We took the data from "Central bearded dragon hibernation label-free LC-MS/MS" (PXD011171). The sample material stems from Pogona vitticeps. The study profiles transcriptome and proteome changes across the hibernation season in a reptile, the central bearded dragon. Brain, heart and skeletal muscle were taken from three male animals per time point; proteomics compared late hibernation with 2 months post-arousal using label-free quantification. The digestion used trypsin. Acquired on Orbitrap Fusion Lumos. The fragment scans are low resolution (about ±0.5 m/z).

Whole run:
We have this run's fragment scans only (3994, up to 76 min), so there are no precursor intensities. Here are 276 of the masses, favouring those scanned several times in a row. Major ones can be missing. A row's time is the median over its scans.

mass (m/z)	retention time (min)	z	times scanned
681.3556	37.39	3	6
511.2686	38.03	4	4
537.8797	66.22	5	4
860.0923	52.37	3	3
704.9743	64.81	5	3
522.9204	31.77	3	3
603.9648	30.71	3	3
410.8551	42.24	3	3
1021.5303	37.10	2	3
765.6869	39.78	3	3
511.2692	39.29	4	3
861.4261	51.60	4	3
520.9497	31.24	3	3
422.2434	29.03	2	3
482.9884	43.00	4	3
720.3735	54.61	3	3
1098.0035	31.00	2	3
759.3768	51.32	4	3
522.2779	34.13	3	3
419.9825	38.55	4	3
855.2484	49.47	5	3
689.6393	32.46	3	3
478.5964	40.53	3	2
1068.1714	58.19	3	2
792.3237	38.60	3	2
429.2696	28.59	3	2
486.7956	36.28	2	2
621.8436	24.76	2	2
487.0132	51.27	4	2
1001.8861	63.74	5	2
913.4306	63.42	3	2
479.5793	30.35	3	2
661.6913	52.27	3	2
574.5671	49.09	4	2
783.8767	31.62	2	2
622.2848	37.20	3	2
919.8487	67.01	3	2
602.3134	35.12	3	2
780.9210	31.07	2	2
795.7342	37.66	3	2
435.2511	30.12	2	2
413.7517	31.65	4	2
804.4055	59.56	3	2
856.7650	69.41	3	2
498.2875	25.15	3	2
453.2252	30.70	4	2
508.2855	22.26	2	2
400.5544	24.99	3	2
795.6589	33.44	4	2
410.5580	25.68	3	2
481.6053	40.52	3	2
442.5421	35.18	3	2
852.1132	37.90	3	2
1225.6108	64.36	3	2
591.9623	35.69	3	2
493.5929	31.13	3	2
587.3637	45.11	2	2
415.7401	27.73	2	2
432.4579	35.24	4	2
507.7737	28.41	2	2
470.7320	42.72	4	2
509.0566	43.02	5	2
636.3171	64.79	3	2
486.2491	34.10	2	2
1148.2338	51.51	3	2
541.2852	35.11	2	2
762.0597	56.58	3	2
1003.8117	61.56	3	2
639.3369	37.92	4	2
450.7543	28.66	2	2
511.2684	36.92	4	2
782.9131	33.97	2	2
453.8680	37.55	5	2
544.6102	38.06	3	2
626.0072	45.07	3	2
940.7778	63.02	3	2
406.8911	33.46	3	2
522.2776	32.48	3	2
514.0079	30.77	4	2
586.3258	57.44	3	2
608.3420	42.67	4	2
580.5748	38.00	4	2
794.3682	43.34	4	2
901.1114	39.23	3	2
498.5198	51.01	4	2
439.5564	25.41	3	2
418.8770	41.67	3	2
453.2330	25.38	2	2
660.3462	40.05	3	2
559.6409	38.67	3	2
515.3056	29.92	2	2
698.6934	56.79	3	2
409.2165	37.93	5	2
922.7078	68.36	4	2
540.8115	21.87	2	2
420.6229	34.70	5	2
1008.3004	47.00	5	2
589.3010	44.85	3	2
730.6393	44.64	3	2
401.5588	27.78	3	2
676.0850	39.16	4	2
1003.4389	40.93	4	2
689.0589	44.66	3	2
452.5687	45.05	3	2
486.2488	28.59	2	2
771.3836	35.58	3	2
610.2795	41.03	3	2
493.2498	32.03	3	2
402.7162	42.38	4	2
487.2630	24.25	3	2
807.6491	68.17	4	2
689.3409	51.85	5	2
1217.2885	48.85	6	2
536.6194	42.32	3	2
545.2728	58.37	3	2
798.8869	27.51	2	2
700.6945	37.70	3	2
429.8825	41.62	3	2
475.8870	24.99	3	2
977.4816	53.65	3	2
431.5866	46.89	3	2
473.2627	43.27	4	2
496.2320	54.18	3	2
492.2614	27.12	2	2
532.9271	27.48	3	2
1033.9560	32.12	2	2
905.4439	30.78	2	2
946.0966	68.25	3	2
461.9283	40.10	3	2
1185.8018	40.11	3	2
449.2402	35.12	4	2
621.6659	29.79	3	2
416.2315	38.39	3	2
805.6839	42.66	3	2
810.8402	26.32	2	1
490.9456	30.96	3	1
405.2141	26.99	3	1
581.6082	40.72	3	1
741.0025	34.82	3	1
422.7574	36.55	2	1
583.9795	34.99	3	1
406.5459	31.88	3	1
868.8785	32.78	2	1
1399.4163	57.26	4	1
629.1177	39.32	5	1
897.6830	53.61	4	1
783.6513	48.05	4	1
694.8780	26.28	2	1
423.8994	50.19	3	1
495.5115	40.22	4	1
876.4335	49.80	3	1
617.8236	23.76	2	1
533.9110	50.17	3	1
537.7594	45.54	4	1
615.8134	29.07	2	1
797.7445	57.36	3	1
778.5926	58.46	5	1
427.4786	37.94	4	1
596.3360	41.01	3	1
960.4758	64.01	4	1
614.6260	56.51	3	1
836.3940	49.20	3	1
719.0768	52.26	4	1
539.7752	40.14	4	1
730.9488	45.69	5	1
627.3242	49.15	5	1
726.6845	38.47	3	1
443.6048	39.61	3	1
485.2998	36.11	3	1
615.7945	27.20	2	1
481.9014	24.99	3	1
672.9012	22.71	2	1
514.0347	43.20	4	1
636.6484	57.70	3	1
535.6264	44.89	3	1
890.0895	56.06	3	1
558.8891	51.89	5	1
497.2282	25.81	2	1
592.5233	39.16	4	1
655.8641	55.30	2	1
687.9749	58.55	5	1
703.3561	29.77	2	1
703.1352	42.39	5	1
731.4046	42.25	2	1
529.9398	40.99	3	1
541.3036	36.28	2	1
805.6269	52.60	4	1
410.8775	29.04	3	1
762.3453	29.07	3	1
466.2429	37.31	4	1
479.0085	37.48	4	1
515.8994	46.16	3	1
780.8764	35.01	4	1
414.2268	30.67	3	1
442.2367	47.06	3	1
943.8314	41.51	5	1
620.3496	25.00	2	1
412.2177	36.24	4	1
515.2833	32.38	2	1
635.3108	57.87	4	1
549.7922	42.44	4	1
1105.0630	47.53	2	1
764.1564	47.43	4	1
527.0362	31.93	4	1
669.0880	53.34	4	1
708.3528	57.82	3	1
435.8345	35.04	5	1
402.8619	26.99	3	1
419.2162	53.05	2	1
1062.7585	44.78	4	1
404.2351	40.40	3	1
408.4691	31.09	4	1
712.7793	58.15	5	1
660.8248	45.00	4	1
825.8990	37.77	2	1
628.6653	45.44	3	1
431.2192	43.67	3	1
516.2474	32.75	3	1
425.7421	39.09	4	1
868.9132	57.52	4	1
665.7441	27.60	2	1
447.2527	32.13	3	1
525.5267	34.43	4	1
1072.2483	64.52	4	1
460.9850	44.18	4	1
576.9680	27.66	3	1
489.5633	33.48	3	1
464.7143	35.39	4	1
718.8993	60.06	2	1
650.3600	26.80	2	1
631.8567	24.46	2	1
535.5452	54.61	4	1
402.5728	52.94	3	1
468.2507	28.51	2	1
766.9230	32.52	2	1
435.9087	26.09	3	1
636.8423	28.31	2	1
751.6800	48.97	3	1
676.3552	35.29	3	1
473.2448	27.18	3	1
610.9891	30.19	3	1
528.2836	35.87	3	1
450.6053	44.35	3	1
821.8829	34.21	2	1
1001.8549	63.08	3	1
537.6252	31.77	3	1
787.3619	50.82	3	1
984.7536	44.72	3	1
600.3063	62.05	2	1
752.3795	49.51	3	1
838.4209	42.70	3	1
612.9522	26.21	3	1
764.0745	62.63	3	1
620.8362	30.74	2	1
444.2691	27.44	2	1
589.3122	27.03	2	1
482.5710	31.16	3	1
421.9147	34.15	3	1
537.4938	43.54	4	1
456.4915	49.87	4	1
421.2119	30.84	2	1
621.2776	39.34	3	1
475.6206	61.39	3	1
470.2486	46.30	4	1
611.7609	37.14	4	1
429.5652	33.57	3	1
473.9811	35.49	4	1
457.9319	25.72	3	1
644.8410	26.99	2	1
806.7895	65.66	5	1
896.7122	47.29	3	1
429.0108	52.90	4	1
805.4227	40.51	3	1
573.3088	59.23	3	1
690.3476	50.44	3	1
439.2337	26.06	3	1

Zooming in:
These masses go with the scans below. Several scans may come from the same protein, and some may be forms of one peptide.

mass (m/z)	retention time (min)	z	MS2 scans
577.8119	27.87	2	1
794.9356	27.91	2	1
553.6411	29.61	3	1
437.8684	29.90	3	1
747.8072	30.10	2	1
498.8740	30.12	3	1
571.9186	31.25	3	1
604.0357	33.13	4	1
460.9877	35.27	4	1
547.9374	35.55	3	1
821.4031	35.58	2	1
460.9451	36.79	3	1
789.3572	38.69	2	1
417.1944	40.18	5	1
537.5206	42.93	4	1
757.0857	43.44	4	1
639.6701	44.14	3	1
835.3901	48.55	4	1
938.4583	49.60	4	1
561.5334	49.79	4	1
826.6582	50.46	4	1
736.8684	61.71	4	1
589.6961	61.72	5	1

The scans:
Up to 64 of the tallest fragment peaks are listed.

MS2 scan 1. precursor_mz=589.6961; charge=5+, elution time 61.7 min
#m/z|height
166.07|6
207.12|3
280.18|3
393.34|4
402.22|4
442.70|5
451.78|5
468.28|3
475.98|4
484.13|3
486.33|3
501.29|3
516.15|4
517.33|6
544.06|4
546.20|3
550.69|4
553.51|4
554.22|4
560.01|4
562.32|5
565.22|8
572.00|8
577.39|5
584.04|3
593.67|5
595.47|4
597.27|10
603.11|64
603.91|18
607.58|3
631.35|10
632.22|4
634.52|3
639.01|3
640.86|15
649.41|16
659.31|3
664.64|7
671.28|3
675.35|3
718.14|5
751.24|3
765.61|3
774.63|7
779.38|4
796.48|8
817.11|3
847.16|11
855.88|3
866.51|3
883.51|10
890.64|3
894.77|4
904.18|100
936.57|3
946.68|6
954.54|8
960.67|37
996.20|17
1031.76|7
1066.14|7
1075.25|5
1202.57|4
Explained peaks:
y1	166.07
y2	280.18
y3	393.34
b7^2+	402.22
b8^2+	451.78
b4	468.28
b15^3+	565.22
b16-H2O^3+ or b16-NH3^3+	597.27
b16^3+	603.11
y6-H2O	631.35
y6-H2O M+1	632.22
b17^3+	640.86
y6	649.41
y7	796.48
b15^2+	847.16
y8-NH3	866.51
y8	883.51
b16^2+	904.18
y9-H2O	936.57
y9	954.54
b17^2+	960.67
b18^2+	996.20
b20^2+	1075.25
Top candidate: VC(cam)HAHPTVSEAFREANLAASFGKAINF (confidence 0.99)

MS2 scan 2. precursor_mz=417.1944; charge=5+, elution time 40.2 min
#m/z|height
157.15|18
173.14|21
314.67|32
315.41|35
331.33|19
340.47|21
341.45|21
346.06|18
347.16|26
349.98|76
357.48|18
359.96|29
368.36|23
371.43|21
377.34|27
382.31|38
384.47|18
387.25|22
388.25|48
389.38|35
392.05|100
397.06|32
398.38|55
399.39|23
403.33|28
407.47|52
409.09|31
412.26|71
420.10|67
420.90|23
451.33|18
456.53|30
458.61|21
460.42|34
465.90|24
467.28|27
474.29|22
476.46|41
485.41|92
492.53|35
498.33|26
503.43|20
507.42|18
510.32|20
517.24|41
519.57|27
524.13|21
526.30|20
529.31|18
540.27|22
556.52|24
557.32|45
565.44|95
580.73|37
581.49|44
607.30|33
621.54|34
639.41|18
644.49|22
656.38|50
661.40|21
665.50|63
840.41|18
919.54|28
Explained peaks:
y2	331.33
y5^2+	349.98
b6^2+ or y9^3+	377.34
y6^2+	407.47
y3	460.42
y12^3+ or y8-H2O^2+	476.46
y8^2+	485.41
a4	529.31
b4 or b9^2+	557.32
y9^2+	565.44
b5	656.38
y11^2+	665.50
b7	840.41
Top candidate: C(cam)VHC(cam)VPSLC(cam)GVDHTERR (confidence 0.99)

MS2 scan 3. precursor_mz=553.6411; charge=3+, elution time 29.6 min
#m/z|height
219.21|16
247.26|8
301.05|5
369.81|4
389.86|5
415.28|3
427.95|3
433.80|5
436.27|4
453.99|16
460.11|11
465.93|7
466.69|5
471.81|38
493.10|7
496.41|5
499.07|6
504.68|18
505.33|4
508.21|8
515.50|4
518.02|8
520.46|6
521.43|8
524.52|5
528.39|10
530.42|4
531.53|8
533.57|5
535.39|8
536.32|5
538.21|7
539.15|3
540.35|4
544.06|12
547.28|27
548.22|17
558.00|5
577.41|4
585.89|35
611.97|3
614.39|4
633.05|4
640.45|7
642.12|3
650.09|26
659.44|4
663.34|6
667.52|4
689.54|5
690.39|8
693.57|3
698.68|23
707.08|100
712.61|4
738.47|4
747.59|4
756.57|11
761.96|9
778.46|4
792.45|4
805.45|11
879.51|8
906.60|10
Explained peaks:
a2	219.21
b2	247.26
y13^3+	471.81
y14^3+	504.68
b10-H2O^2+	521.43
b5-H2O	528.39
b10^2+	530.42
y11^2+	585.89
y12^2+	650.09
y13^2+	707.08
y14^2+	756.57
Top candidate: FVNQGEGKKARPTAR (confidence 0.50); another sequence or form (confidence 0.50)

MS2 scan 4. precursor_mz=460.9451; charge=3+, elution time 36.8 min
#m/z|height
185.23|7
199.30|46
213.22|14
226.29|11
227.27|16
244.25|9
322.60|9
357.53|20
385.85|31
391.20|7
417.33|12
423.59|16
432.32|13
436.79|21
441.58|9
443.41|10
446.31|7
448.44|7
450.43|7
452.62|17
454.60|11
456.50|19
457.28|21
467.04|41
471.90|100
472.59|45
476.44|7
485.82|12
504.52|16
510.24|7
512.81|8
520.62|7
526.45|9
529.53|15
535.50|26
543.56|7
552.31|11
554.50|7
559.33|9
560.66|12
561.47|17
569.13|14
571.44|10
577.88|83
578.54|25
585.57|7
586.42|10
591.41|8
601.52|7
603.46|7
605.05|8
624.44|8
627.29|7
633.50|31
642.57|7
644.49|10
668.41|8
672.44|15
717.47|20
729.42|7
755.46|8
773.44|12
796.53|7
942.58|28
Explained peaks:
a2	199.30
b2	227.27
y10^3+	385.85
y7^2+ or y11^3+	423.59
y8^2+	471.90
y4	504.52
y9^2+	529.53
y10^2+	577.88
y5-H2O	585.57
y5-NH3	586.42
y5	603.46
y6	717.47
y8	942.58
Top candidate: LIPDPKNVTKQK (confidence 0.99)

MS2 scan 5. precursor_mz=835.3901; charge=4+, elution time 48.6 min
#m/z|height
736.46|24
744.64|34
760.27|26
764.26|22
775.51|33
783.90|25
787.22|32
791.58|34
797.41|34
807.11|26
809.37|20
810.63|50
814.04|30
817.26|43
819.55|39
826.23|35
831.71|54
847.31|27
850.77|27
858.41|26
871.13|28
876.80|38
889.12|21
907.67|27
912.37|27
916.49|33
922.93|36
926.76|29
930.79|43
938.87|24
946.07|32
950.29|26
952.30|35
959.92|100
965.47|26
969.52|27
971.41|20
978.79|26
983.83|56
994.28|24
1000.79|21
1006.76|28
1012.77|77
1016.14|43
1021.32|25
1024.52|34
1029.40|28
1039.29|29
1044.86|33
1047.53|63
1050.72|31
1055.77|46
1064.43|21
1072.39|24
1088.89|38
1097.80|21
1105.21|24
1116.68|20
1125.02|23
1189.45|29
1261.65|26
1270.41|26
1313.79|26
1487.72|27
Explained peaks:
b15^2+	775.51
y7	797.41
y24^3+	876.80
b18^2+	926.76
y17^2+	946.07
y26^3+	959.92
y27^3+	983.83
y28^3+	1012.77
y9-H2O or y19-H2O^2+	1029.40
y9	1047.53
y29^3+	1055.77
y20^2+	1088.89
y21^2+	1125.02
y22^2+	1189.45
y11	1261.65
y13	1487.72
Top candidate: SSESASYSYEATGKTSKSPETISYSYEITGK (confidence 0.99)

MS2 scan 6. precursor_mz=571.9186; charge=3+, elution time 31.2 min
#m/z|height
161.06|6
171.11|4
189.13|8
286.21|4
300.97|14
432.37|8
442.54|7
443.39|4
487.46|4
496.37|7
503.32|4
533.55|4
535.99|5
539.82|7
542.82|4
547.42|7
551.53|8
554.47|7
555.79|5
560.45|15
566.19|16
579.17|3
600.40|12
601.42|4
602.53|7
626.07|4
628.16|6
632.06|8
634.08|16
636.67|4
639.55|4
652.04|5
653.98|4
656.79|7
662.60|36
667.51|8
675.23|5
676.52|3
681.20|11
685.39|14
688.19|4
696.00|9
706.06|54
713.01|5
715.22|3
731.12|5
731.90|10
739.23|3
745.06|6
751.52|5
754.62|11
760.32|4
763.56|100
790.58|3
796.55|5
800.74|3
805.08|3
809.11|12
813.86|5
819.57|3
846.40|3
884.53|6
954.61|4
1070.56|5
Explained peaks:
b2	189.13
y8^2+	432.37
y9^2+	496.37
y4	547.42
y10^2+	560.45
precursor-H2O^3+	566.19
y11^2+	634.08
y12^2+ or y5	662.60
y13^2+ or b14^2+	706.06
y14-H2O^2+	754.62
y14^2+	763.56
Top candidate: STDSGFQQGGSDSRER (confidence 0.99)

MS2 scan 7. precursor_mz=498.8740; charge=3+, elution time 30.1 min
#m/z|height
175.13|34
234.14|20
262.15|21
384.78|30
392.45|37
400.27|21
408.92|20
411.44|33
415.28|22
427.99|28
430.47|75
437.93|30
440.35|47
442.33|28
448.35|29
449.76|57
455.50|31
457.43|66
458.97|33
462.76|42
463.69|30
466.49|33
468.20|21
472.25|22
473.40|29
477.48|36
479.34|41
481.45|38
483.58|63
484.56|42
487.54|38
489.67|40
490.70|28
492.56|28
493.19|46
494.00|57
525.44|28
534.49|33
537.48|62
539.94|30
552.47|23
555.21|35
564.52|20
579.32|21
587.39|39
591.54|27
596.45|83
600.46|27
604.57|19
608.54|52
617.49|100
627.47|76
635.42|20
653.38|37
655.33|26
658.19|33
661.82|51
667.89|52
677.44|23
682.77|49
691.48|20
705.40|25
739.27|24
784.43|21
Explained peaks:
y1	175.13
a2	234.14
b2	262.15
y3	440.35
y7^2+	457.43
precursor-H2O^3+	493.19
y8^2+	537.48
y9^2+	617.49
y5	653.38
y10^2+	667.89
y6	784.43
Top candidate: C(cam)TC(cam)C(cam)EMNVHKR (confidence 0.99)

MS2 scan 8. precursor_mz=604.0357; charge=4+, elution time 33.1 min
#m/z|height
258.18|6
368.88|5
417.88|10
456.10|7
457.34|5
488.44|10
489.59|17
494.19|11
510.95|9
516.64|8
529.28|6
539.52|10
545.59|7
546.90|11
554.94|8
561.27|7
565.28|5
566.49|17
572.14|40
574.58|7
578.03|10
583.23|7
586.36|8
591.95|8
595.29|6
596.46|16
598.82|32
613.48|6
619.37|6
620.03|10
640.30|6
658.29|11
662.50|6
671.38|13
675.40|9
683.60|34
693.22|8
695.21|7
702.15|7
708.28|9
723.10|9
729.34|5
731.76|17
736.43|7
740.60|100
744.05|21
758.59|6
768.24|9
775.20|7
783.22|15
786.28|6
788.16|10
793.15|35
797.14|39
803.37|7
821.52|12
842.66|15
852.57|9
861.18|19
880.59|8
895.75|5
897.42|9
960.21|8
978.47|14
Explained peaks:
y2-NH3	258.18
b13^3+	494.19
b10^2+	554.94
b11^2+	619.37
b12^2+	683.60
y6	693.22
b13^2+	740.60
b7	768.24
b14^2+	797.14
y7-H2O	803.37
y7	821.52
b15^2+	861.18
Top candidate: SLKSKHSPNEEQNIQSESDQQ (confidence 0.90)

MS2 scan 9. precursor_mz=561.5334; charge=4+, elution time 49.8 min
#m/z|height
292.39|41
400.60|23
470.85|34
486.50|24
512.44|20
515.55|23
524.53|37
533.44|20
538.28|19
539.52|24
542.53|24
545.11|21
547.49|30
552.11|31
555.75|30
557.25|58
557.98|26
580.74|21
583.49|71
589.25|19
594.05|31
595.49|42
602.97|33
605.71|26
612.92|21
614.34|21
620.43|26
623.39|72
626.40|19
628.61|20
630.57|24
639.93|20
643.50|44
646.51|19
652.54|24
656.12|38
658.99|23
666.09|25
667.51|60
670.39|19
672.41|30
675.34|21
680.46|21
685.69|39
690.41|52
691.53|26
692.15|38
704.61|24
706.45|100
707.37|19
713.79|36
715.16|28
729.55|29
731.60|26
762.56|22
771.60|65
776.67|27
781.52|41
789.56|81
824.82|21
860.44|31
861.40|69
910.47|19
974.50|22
Explained peaks:
b9^2+	470.85
y4	524.53
precursor-H2O^4+	557.25
y5	595.49
b11^2+	602.97
y11^2+	652.54
b12^2+	667.51
y7	781.52
b14^2+	789.56
b16^2+	860.44
y8	910.47
Top candidate: RRGAISAEVYTEEDAASYVR (confidence 0.90)

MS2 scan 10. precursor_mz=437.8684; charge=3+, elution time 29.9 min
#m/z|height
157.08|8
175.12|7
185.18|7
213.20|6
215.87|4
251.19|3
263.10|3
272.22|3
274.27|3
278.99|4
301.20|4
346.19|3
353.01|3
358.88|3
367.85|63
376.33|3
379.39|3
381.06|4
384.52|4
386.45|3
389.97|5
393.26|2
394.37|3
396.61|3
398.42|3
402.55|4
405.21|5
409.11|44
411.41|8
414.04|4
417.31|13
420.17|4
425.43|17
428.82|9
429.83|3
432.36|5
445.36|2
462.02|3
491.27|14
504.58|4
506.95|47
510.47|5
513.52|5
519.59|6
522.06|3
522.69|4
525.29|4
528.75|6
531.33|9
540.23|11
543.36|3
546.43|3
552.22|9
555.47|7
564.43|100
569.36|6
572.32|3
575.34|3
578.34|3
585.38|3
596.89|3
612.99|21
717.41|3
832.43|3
Explained peaks:
a2 or y1-H2O	157.08
y1	175.12
b2	185.18
y7^2+	367.85
y11^3+	409.11
b7^2+	411.41
y8^2+	425.43
y5	491.27
y9^2+	506.95
y10^2+	564.43
b5	578.34
y11^2+	612.99
Top candidate: SPDYDSRTSGAR (confidence 0.99)

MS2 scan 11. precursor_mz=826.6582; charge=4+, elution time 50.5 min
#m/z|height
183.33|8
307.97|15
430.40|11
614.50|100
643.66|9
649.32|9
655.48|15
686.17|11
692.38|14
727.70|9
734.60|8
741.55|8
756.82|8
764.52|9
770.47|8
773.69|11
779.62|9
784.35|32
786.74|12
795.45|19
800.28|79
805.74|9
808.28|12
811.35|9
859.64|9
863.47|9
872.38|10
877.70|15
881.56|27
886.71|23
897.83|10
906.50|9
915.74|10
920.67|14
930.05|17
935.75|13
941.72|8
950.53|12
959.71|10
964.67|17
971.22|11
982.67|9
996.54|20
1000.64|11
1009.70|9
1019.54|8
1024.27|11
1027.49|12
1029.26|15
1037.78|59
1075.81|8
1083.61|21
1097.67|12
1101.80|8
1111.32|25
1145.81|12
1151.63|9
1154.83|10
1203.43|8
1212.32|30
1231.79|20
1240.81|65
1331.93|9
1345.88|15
Explained peaks:
y6^2+	307.97
y4	430.40
y6	614.50
b19^3+	692.38
y7	727.70
b14^2+	786.74
b8	863.47
b16-H2O^2+	877.70
y9	881.56
b16^2+	886.71
b25^3+	897.83
b17^2+ or b26^3+	930.05
b18-H2O^2+	964.67
y10	996.54
b9	1000.64
b19^2+	1037.78
y11	1083.61
b20^2+	1111.32
b21-H2O^2+	1145.81
b21^2+	1154.83
b22^2+	1212.32
b23-H2O^2+	1231.79
b23^2+	1240.81
b25^2+	1345.88
Top candidate: SSDHPEPLHTSRINSISSQFSDGPIPSPSAR (confidence 0.99)

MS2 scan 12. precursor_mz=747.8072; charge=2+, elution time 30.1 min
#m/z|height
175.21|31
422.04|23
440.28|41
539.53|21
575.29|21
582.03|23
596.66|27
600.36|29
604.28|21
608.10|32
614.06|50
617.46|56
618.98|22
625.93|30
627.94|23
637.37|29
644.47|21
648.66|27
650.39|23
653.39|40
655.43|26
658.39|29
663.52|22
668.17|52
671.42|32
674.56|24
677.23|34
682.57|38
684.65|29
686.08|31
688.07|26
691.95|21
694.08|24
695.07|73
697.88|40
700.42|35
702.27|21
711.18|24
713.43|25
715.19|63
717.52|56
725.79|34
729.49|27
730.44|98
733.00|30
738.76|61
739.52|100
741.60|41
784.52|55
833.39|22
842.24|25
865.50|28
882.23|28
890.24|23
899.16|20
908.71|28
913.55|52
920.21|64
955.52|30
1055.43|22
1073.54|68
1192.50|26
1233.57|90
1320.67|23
The same neutral mass as scan 7, in a different charge state and at about the same time. The peaks in common include scan 7's y1, y3, y5, y6, y9^2+ and y10^2+.
Explained peaks:
y1	175.21
b3	422.04
y3	440.28
y9^2+	617.46
y5	653.39
y10^2+	668.17
b5	711.18
precursor-H2O^2+	738.76
y6	784.52
b6	842.24
y7	913.55
b8	1055.43
y8	1073.54
b9	1192.50
y9	1233.57
b10	1320.67
Top candidate: C(cam)TC(cam)C(cam)EMNVHKR (confidence 0.99)

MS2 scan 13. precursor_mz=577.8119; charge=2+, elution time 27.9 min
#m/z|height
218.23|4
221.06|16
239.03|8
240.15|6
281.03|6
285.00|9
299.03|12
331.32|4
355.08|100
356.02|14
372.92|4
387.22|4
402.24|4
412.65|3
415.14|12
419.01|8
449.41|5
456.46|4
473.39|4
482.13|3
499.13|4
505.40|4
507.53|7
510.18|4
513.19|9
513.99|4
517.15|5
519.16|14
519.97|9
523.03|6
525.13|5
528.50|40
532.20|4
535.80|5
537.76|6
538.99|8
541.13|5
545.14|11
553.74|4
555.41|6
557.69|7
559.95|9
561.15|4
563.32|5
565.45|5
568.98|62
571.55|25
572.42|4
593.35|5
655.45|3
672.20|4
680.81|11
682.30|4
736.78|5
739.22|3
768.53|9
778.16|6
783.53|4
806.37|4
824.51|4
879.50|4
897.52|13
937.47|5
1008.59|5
Explained peaks:
y2	218.23
y3	331.32
b3	387.22
y4	402.24
y5	473.39
y10^2+	513.19
precursor-H2O^2+	568.98
b5-H2O	593.35
b6	682.30
y8	768.53
b8-H2O	806.37
b8	824.51
y9-H2O	879.50
y9	897.52
b9	937.47
Top candidate: EKESHAAALAK (confidence 0.99)

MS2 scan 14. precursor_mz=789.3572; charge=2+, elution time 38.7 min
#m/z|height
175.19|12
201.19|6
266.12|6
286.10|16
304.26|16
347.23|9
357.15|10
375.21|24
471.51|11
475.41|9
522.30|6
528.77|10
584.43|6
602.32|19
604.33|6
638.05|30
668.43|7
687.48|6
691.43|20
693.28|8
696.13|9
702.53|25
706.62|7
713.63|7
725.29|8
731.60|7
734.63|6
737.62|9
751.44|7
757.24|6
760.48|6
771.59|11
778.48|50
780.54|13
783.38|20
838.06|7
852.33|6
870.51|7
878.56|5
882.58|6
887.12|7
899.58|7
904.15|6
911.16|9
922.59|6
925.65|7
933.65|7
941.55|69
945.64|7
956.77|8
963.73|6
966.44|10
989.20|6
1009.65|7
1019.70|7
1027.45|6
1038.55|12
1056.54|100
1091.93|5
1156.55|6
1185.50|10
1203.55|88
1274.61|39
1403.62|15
Explained peaks:
y1 or b2	175.19
b3-H2O	286.10
b3	304.26
y3	347.23
b4-H2O	357.15
b4	375.21
y8^2+	471.51
y4	475.41
b5	522.30
y9^2+	528.77
y10^2+	602.32
y5	604.33
y11^2+	638.05
y6	691.43
y12^2+ or b13^2+	702.53
y7-H2O	760.48
y7	778.48
precursor-H2O^2+	780.54
b7-NH3	783.38
y8	941.55
y9-H2O	1038.55
y9	1056.54
y10	1203.55
y11	1274.61
b13 or y12	1403.62
Top candidate: SSEAFDYSSEKATR (confidence 0.99)

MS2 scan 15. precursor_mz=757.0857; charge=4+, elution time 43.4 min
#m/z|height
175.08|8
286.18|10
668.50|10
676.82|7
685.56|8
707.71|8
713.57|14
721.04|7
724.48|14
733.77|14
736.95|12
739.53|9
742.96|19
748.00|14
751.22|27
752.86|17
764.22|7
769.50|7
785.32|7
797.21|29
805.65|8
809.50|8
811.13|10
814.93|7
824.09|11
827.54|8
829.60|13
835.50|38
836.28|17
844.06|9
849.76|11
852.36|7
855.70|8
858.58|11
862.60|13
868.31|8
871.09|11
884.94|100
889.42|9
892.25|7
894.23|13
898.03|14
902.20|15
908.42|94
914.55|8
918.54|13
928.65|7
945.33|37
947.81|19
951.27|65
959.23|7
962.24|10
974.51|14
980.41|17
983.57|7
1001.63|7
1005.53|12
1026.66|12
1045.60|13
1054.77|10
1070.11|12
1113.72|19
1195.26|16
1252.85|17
Explained peaks:
b2	175.08
b3-H2O	286.18
y14^2+	733.77
y21^3+	742.96
precursor-H2O^4+	752.86
y22^3+	797.21
b15-H2O^2+	814.93
b15^2+	824.09
y23^3+	835.50
b16-H2O^2+	858.58
y16^2+	862.60
y17^2+	898.03
y25^3+	908.42
y8	918.54
y26-H2O^3+	945.33
y26^3+	951.27
y18^2+	962.24
b9	974.51
y27^3+	980.41
y9	1005.53
y19^2+	1026.66
b20-H2O^2+	1045.60
b20^2+	1054.77
y20^2+	1070.11
y21^2+	1113.72
y22^2+	1195.26
y23^2+	1252.85
Top candidate: SSEAFDYSSEKATRSSESASYSYEATGK (confidence 0.99)

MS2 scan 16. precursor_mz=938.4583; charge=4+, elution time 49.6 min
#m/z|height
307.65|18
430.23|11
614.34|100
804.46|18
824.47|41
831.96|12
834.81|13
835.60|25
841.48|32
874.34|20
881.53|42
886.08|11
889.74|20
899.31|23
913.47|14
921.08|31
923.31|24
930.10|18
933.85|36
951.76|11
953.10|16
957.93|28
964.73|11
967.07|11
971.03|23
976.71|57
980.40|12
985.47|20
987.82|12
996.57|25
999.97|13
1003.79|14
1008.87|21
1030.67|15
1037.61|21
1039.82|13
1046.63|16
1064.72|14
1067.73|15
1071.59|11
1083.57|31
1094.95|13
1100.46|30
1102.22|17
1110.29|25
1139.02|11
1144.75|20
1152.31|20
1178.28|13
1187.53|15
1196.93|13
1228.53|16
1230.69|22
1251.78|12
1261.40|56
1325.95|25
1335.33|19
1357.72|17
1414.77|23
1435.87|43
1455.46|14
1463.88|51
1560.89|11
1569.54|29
Relative to scan 11, this peptide measures about 447.20 Da heavier. Recurring here: scan 11's y4, y6, y6^2+, y9, y10 and y11. Moved by the same mass, divided by the ion's charge: scan 11's b16^2+ to 1110.29 (b20^2+ here), b19^2+ to 1261.40 (b23^2+ here), b19^3+ to 841.48 (b23^3+ here), b22^2+ to 1435.87 (b26^2+ here), b25^2+ to 1569.54 (b29^2+ here).
Explained peaks:
y6^2+	307.65
y4	430.23
y6	614.34
y8	824.47
b23^3+	841.48
b8	874.34
y9	881.53
precursor-H2O^4+	933.85
b17^2+	953.10
b27^3+	976.71
y19^2+	980.40
y10	996.57
y11	1083.57
b10	1100.46
y21^2+ or y31^3+	1102.22
b20^2+	1110.29
b21-H2O^2+ or y32^3+	1144.75
y33^3+	1178.28
y12	1230.69
b23^2+	1261.40
b26^2+	1435.87
b27^2+	1463.88
b29^2+	1569.54
Top candidate: MSTKSSDHPEPLHTSRINSISSQFSDGPIPSPSAR (confidence 0.99)

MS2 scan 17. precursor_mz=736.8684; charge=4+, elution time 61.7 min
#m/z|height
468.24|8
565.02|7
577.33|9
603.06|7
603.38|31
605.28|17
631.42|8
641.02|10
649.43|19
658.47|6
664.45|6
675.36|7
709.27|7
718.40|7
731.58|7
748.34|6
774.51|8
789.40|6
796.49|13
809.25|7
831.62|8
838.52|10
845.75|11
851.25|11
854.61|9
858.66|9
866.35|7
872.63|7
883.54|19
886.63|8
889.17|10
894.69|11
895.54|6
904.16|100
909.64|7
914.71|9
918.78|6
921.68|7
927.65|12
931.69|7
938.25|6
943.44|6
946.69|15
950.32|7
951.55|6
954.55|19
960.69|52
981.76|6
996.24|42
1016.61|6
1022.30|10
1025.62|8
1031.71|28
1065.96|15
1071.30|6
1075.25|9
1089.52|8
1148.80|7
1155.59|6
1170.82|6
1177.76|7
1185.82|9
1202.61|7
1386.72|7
The same neutral mass as scan 1, in a different charge state and at about the same time. The peaks in common include that scan's b17^2+, b17^3+, b18^2+, b20^2+, y6, y7, y8 and y9.
Explained peaks:
b4	468.24
a5	577.33
b16^3+	603.38
b5	605.28
y6-H2O	631.42
b17^3+	641.02
y6	649.43
y7	796.49
y8	883.54
b25^3+	889.17
b16^2+	904.16
y9	954.55
b17^2+	960.69
b18^2+	996.24
y19^2+	1022.30
y10	1025.62
b19^2+	1031.71
b20-H2O^2+	1065.96
b20^2+	1075.25
b21^2+	1148.80
y22^2+	1170.82
Top candidate: VC(cam)HAHPTVSEAFREANLAASFGKAINF (confidence 0.99)

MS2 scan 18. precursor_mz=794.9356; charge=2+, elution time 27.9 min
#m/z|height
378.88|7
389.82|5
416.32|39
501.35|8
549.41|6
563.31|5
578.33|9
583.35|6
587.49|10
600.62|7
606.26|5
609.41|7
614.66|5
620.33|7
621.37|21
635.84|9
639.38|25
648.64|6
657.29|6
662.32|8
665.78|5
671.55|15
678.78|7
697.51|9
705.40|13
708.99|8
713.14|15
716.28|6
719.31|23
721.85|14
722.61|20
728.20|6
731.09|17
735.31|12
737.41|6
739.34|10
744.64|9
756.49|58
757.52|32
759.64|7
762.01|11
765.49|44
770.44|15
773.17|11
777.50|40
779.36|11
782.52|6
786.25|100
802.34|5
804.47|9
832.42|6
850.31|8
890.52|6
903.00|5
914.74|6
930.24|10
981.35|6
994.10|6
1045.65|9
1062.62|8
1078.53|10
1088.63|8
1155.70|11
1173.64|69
Explained peaks:
y4	416.32
b4 or y9^2+	501.35
b10^2+	587.49
b11^2+	635.84
y6-H2O	639.38
y6	657.29
b12^2+	671.55
b6	716.28
b13^2+ or y13-H2O^2+	721.85
y13^2+	731.09
y7	744.64
precursor-H2O^2+	786.25
b9	1045.65
y10	1088.63
b10-H2O	1155.70
b10	1173.64
Top candidate: QRTDSKESLKPATK (confidence 0.99)

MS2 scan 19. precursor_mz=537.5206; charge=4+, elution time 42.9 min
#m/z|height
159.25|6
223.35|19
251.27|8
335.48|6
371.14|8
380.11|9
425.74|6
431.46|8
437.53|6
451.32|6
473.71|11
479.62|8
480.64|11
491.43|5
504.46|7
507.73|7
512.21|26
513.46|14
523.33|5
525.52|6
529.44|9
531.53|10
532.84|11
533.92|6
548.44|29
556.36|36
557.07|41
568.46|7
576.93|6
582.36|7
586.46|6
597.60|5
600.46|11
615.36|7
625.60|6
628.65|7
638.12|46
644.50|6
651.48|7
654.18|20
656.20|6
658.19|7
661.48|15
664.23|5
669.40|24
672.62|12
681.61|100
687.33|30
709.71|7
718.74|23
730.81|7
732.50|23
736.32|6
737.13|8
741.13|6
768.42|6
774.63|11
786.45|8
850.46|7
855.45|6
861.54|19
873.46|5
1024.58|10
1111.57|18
Explained peaks:
b2	159.25
y8^2+	431.46
y4	491.43
y5	548.44
y10^2+	556.36
b6-H2O	582.36
b6	600.46
y11^2+	638.12
y6	661.48
b7-H2O	669.40
y12-H2O^2+	672.62
y12^2+	681.61
b7	687.33
y7	732.50
b8-H2O	768.42
y14^2+	774.63
b8	786.45
b9-H2O	855.45
y8	861.54
b9	873.46
y9	1024.58
y10	1111.57
Top candidate: ASKSPESVSYSYEAIGKTSR (confidence 0.99)

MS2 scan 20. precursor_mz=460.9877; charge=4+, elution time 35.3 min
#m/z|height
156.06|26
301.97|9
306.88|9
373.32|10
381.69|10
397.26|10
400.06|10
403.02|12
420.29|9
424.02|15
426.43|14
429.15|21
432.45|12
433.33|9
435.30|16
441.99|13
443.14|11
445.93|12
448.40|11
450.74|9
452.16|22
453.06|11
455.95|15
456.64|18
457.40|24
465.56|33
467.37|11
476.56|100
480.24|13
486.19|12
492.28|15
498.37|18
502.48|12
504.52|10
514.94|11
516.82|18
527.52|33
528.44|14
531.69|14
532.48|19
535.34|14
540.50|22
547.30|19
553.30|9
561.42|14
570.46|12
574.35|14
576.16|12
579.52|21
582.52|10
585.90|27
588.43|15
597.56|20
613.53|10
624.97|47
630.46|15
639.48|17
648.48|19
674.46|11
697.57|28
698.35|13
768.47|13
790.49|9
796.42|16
Explained peaks:
y1	156.06
b8^2+	445.93
y9^2+	476.56
y5	486.19
y10^2+	540.50
b5	547.30
y11^2+	597.56
b6	648.48
Top candidate: AKYLATNQPRPDSGSVH (confidence 0.98)

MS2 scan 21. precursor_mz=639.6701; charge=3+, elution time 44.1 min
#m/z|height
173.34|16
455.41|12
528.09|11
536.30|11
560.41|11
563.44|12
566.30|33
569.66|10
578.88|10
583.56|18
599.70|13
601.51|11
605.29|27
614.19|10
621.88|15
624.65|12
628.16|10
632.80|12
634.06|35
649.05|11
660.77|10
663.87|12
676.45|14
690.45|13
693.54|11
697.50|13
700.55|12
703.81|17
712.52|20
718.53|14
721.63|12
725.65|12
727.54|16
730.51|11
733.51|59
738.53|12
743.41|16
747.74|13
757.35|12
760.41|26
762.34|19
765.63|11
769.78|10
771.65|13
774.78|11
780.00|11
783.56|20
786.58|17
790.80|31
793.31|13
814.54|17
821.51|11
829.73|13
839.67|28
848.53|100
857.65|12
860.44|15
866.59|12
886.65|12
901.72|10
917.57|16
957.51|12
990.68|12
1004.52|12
Explained peaks:
b4	455.41
b10^2+	536.30
y4	563.44
precursor-H2O^3+	634.06
y5	676.45
b6	712.52
y6	733.51
y8	917.57
y9	1004.52
Top candidate: ARQVKESNSALGIDC(cam)LR (confidence 0.99)

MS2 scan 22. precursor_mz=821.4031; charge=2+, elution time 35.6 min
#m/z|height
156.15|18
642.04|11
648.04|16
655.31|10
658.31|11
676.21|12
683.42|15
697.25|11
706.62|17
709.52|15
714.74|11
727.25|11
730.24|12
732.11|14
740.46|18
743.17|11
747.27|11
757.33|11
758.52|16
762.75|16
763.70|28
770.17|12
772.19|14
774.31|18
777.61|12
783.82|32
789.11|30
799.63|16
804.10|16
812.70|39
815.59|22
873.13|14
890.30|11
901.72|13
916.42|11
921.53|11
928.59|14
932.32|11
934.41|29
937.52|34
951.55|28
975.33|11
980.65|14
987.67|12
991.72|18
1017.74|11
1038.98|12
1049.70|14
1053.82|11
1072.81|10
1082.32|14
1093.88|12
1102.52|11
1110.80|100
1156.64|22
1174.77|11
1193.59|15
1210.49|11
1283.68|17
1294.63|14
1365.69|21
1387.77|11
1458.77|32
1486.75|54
Explained peaks:
y1	156.15
y12^2+	648.04
y13^2+	683.42
precursor-H2O^2+	812.70
y9	951.55
b10	1156.64
y11	1193.59
b12-NH3	1283.68
y12	1294.63
y13	1365.69
b13	1387.77
a14	1458.77
b14	1486.75
Top candidate: YLATNQPRPDSGSVH (confidence 0.99)

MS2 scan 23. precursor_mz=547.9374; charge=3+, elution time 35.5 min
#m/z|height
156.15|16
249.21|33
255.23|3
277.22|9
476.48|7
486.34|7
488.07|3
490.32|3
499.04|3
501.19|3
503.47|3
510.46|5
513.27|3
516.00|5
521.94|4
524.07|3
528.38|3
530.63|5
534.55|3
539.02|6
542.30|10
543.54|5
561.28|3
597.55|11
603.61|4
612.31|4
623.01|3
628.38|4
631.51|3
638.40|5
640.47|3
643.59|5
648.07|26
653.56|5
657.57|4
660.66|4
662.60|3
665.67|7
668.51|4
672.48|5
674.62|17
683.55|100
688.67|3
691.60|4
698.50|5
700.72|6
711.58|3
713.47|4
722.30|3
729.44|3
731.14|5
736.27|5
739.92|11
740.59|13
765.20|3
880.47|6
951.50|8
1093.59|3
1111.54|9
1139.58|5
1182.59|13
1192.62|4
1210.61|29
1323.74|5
Same neutral mass as scan 22, at another charge and at about the same time. The peaks in common include scan 22's y1, y9, y12^2+ and y13^2+.
Explained peaks:
y1	156.15
a2	249.21
y2	255.23
b2	277.22
y9^2+	476.48
y5	486.34
precursor-H2O^3+	542.30
y11^2+	597.55
y12^2+	648.07
y13-H2O^2+	674.62
y13^2+	683.55
y7	698.50
y14^2+	739.92
y9	951.50
Top candidate: YLATNQPRPDSGSVH (confidence 0.99)

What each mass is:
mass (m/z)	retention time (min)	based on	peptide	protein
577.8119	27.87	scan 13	EKESHAAALAK	SGSM1
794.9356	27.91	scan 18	QRTDSKESLKPATK	MAP1B
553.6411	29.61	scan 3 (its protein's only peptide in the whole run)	FVNQGEGKKARPTAR (uncertain)	SLTM, if the peptide is right (rests on one peptide)
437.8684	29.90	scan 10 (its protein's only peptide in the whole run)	SPDYDSRTSGAR	SHANK2 (rests on one peptide)
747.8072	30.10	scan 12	C(cam)TC(cam)C(cam)EMNVHKR	PRKCG
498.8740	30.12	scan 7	C(cam)TC(cam)C(cam)EMNVHKR	PRKCG
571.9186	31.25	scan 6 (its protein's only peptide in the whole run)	STDSGFQQGGSDSRER	ACAP2 (rests on one peptide)
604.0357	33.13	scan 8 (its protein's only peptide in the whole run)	SLKSKHSPNEEQNIQSESDQQ	FNTA (rests on one peptide)
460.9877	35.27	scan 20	AKYLATNQPRPDSGSVH	TTYH3
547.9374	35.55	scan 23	YLATNQPRPDSGSVH	TTYH3
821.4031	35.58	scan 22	YLATNQPRPDSGSVH	TTYH3
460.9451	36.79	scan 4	LIPDPKNVTKQK	PRKCG
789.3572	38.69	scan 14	SSEAFDYSSEKATR	MAP1B
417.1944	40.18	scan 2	C(cam)VHC(cam)VPSLC(cam)GVDHTERR	PRKCG
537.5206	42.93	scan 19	ASKSPESVSYSYEAIGKTSR	MAP1B
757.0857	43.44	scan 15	SSEAFDYSSEKATRSSESASYSYEATGK	MAP1B
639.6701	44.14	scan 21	ARQVKESNSALGIDC(cam)LR	CCT5
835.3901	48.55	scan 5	SSESASYSYEATGKTSKSPETISYSYEITGK	MAP1B
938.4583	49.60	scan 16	MSTKSSDHPEPLHTSRINSISSQFSDGPIPSPSAR	PTPRN2
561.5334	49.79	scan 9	RRGAISAEVYTEEDAASYVR	PRKAR1A
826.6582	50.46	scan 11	SSDHPEPLHTSRINSISSQFSDGPIPSPSAR	PTPRN2
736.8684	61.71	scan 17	VC(cam)HAHPTVSEAFREANLAASFGKAINF	DLD
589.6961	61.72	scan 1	VC(cam)HAHPTVSEAFREANLAASFGKAINF	DLD

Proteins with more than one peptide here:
- Scans 2, 4, 7 and 12: 3 peptides of Protein kinase C (PRKCG, A0A6J0TJ28). These scans cover residues 130-157 and 199-210 of its 706 residues.
- Scans 5, 14, 15, 18 and 19: 5 peptides of Microtubule-associated protein 1B (MAP1B, A0A6J0TBL4). These scans cover residues 535-548 and 1923-1987 of its 2400 residues.
- Scans 11 and 16: 2 peptides of Receptor-type tyrosine-protein phosphatase N2 (PTPRN2, A0ABM5GMW9). These scans cover residues 727-761 of its 1068 residues.
- Scans 20, 22 and 23: 2 peptides of Protein tweety homolog (TTYH3, A0ABM5F0A3). These scans cover residues 514-530 of its 530 residues.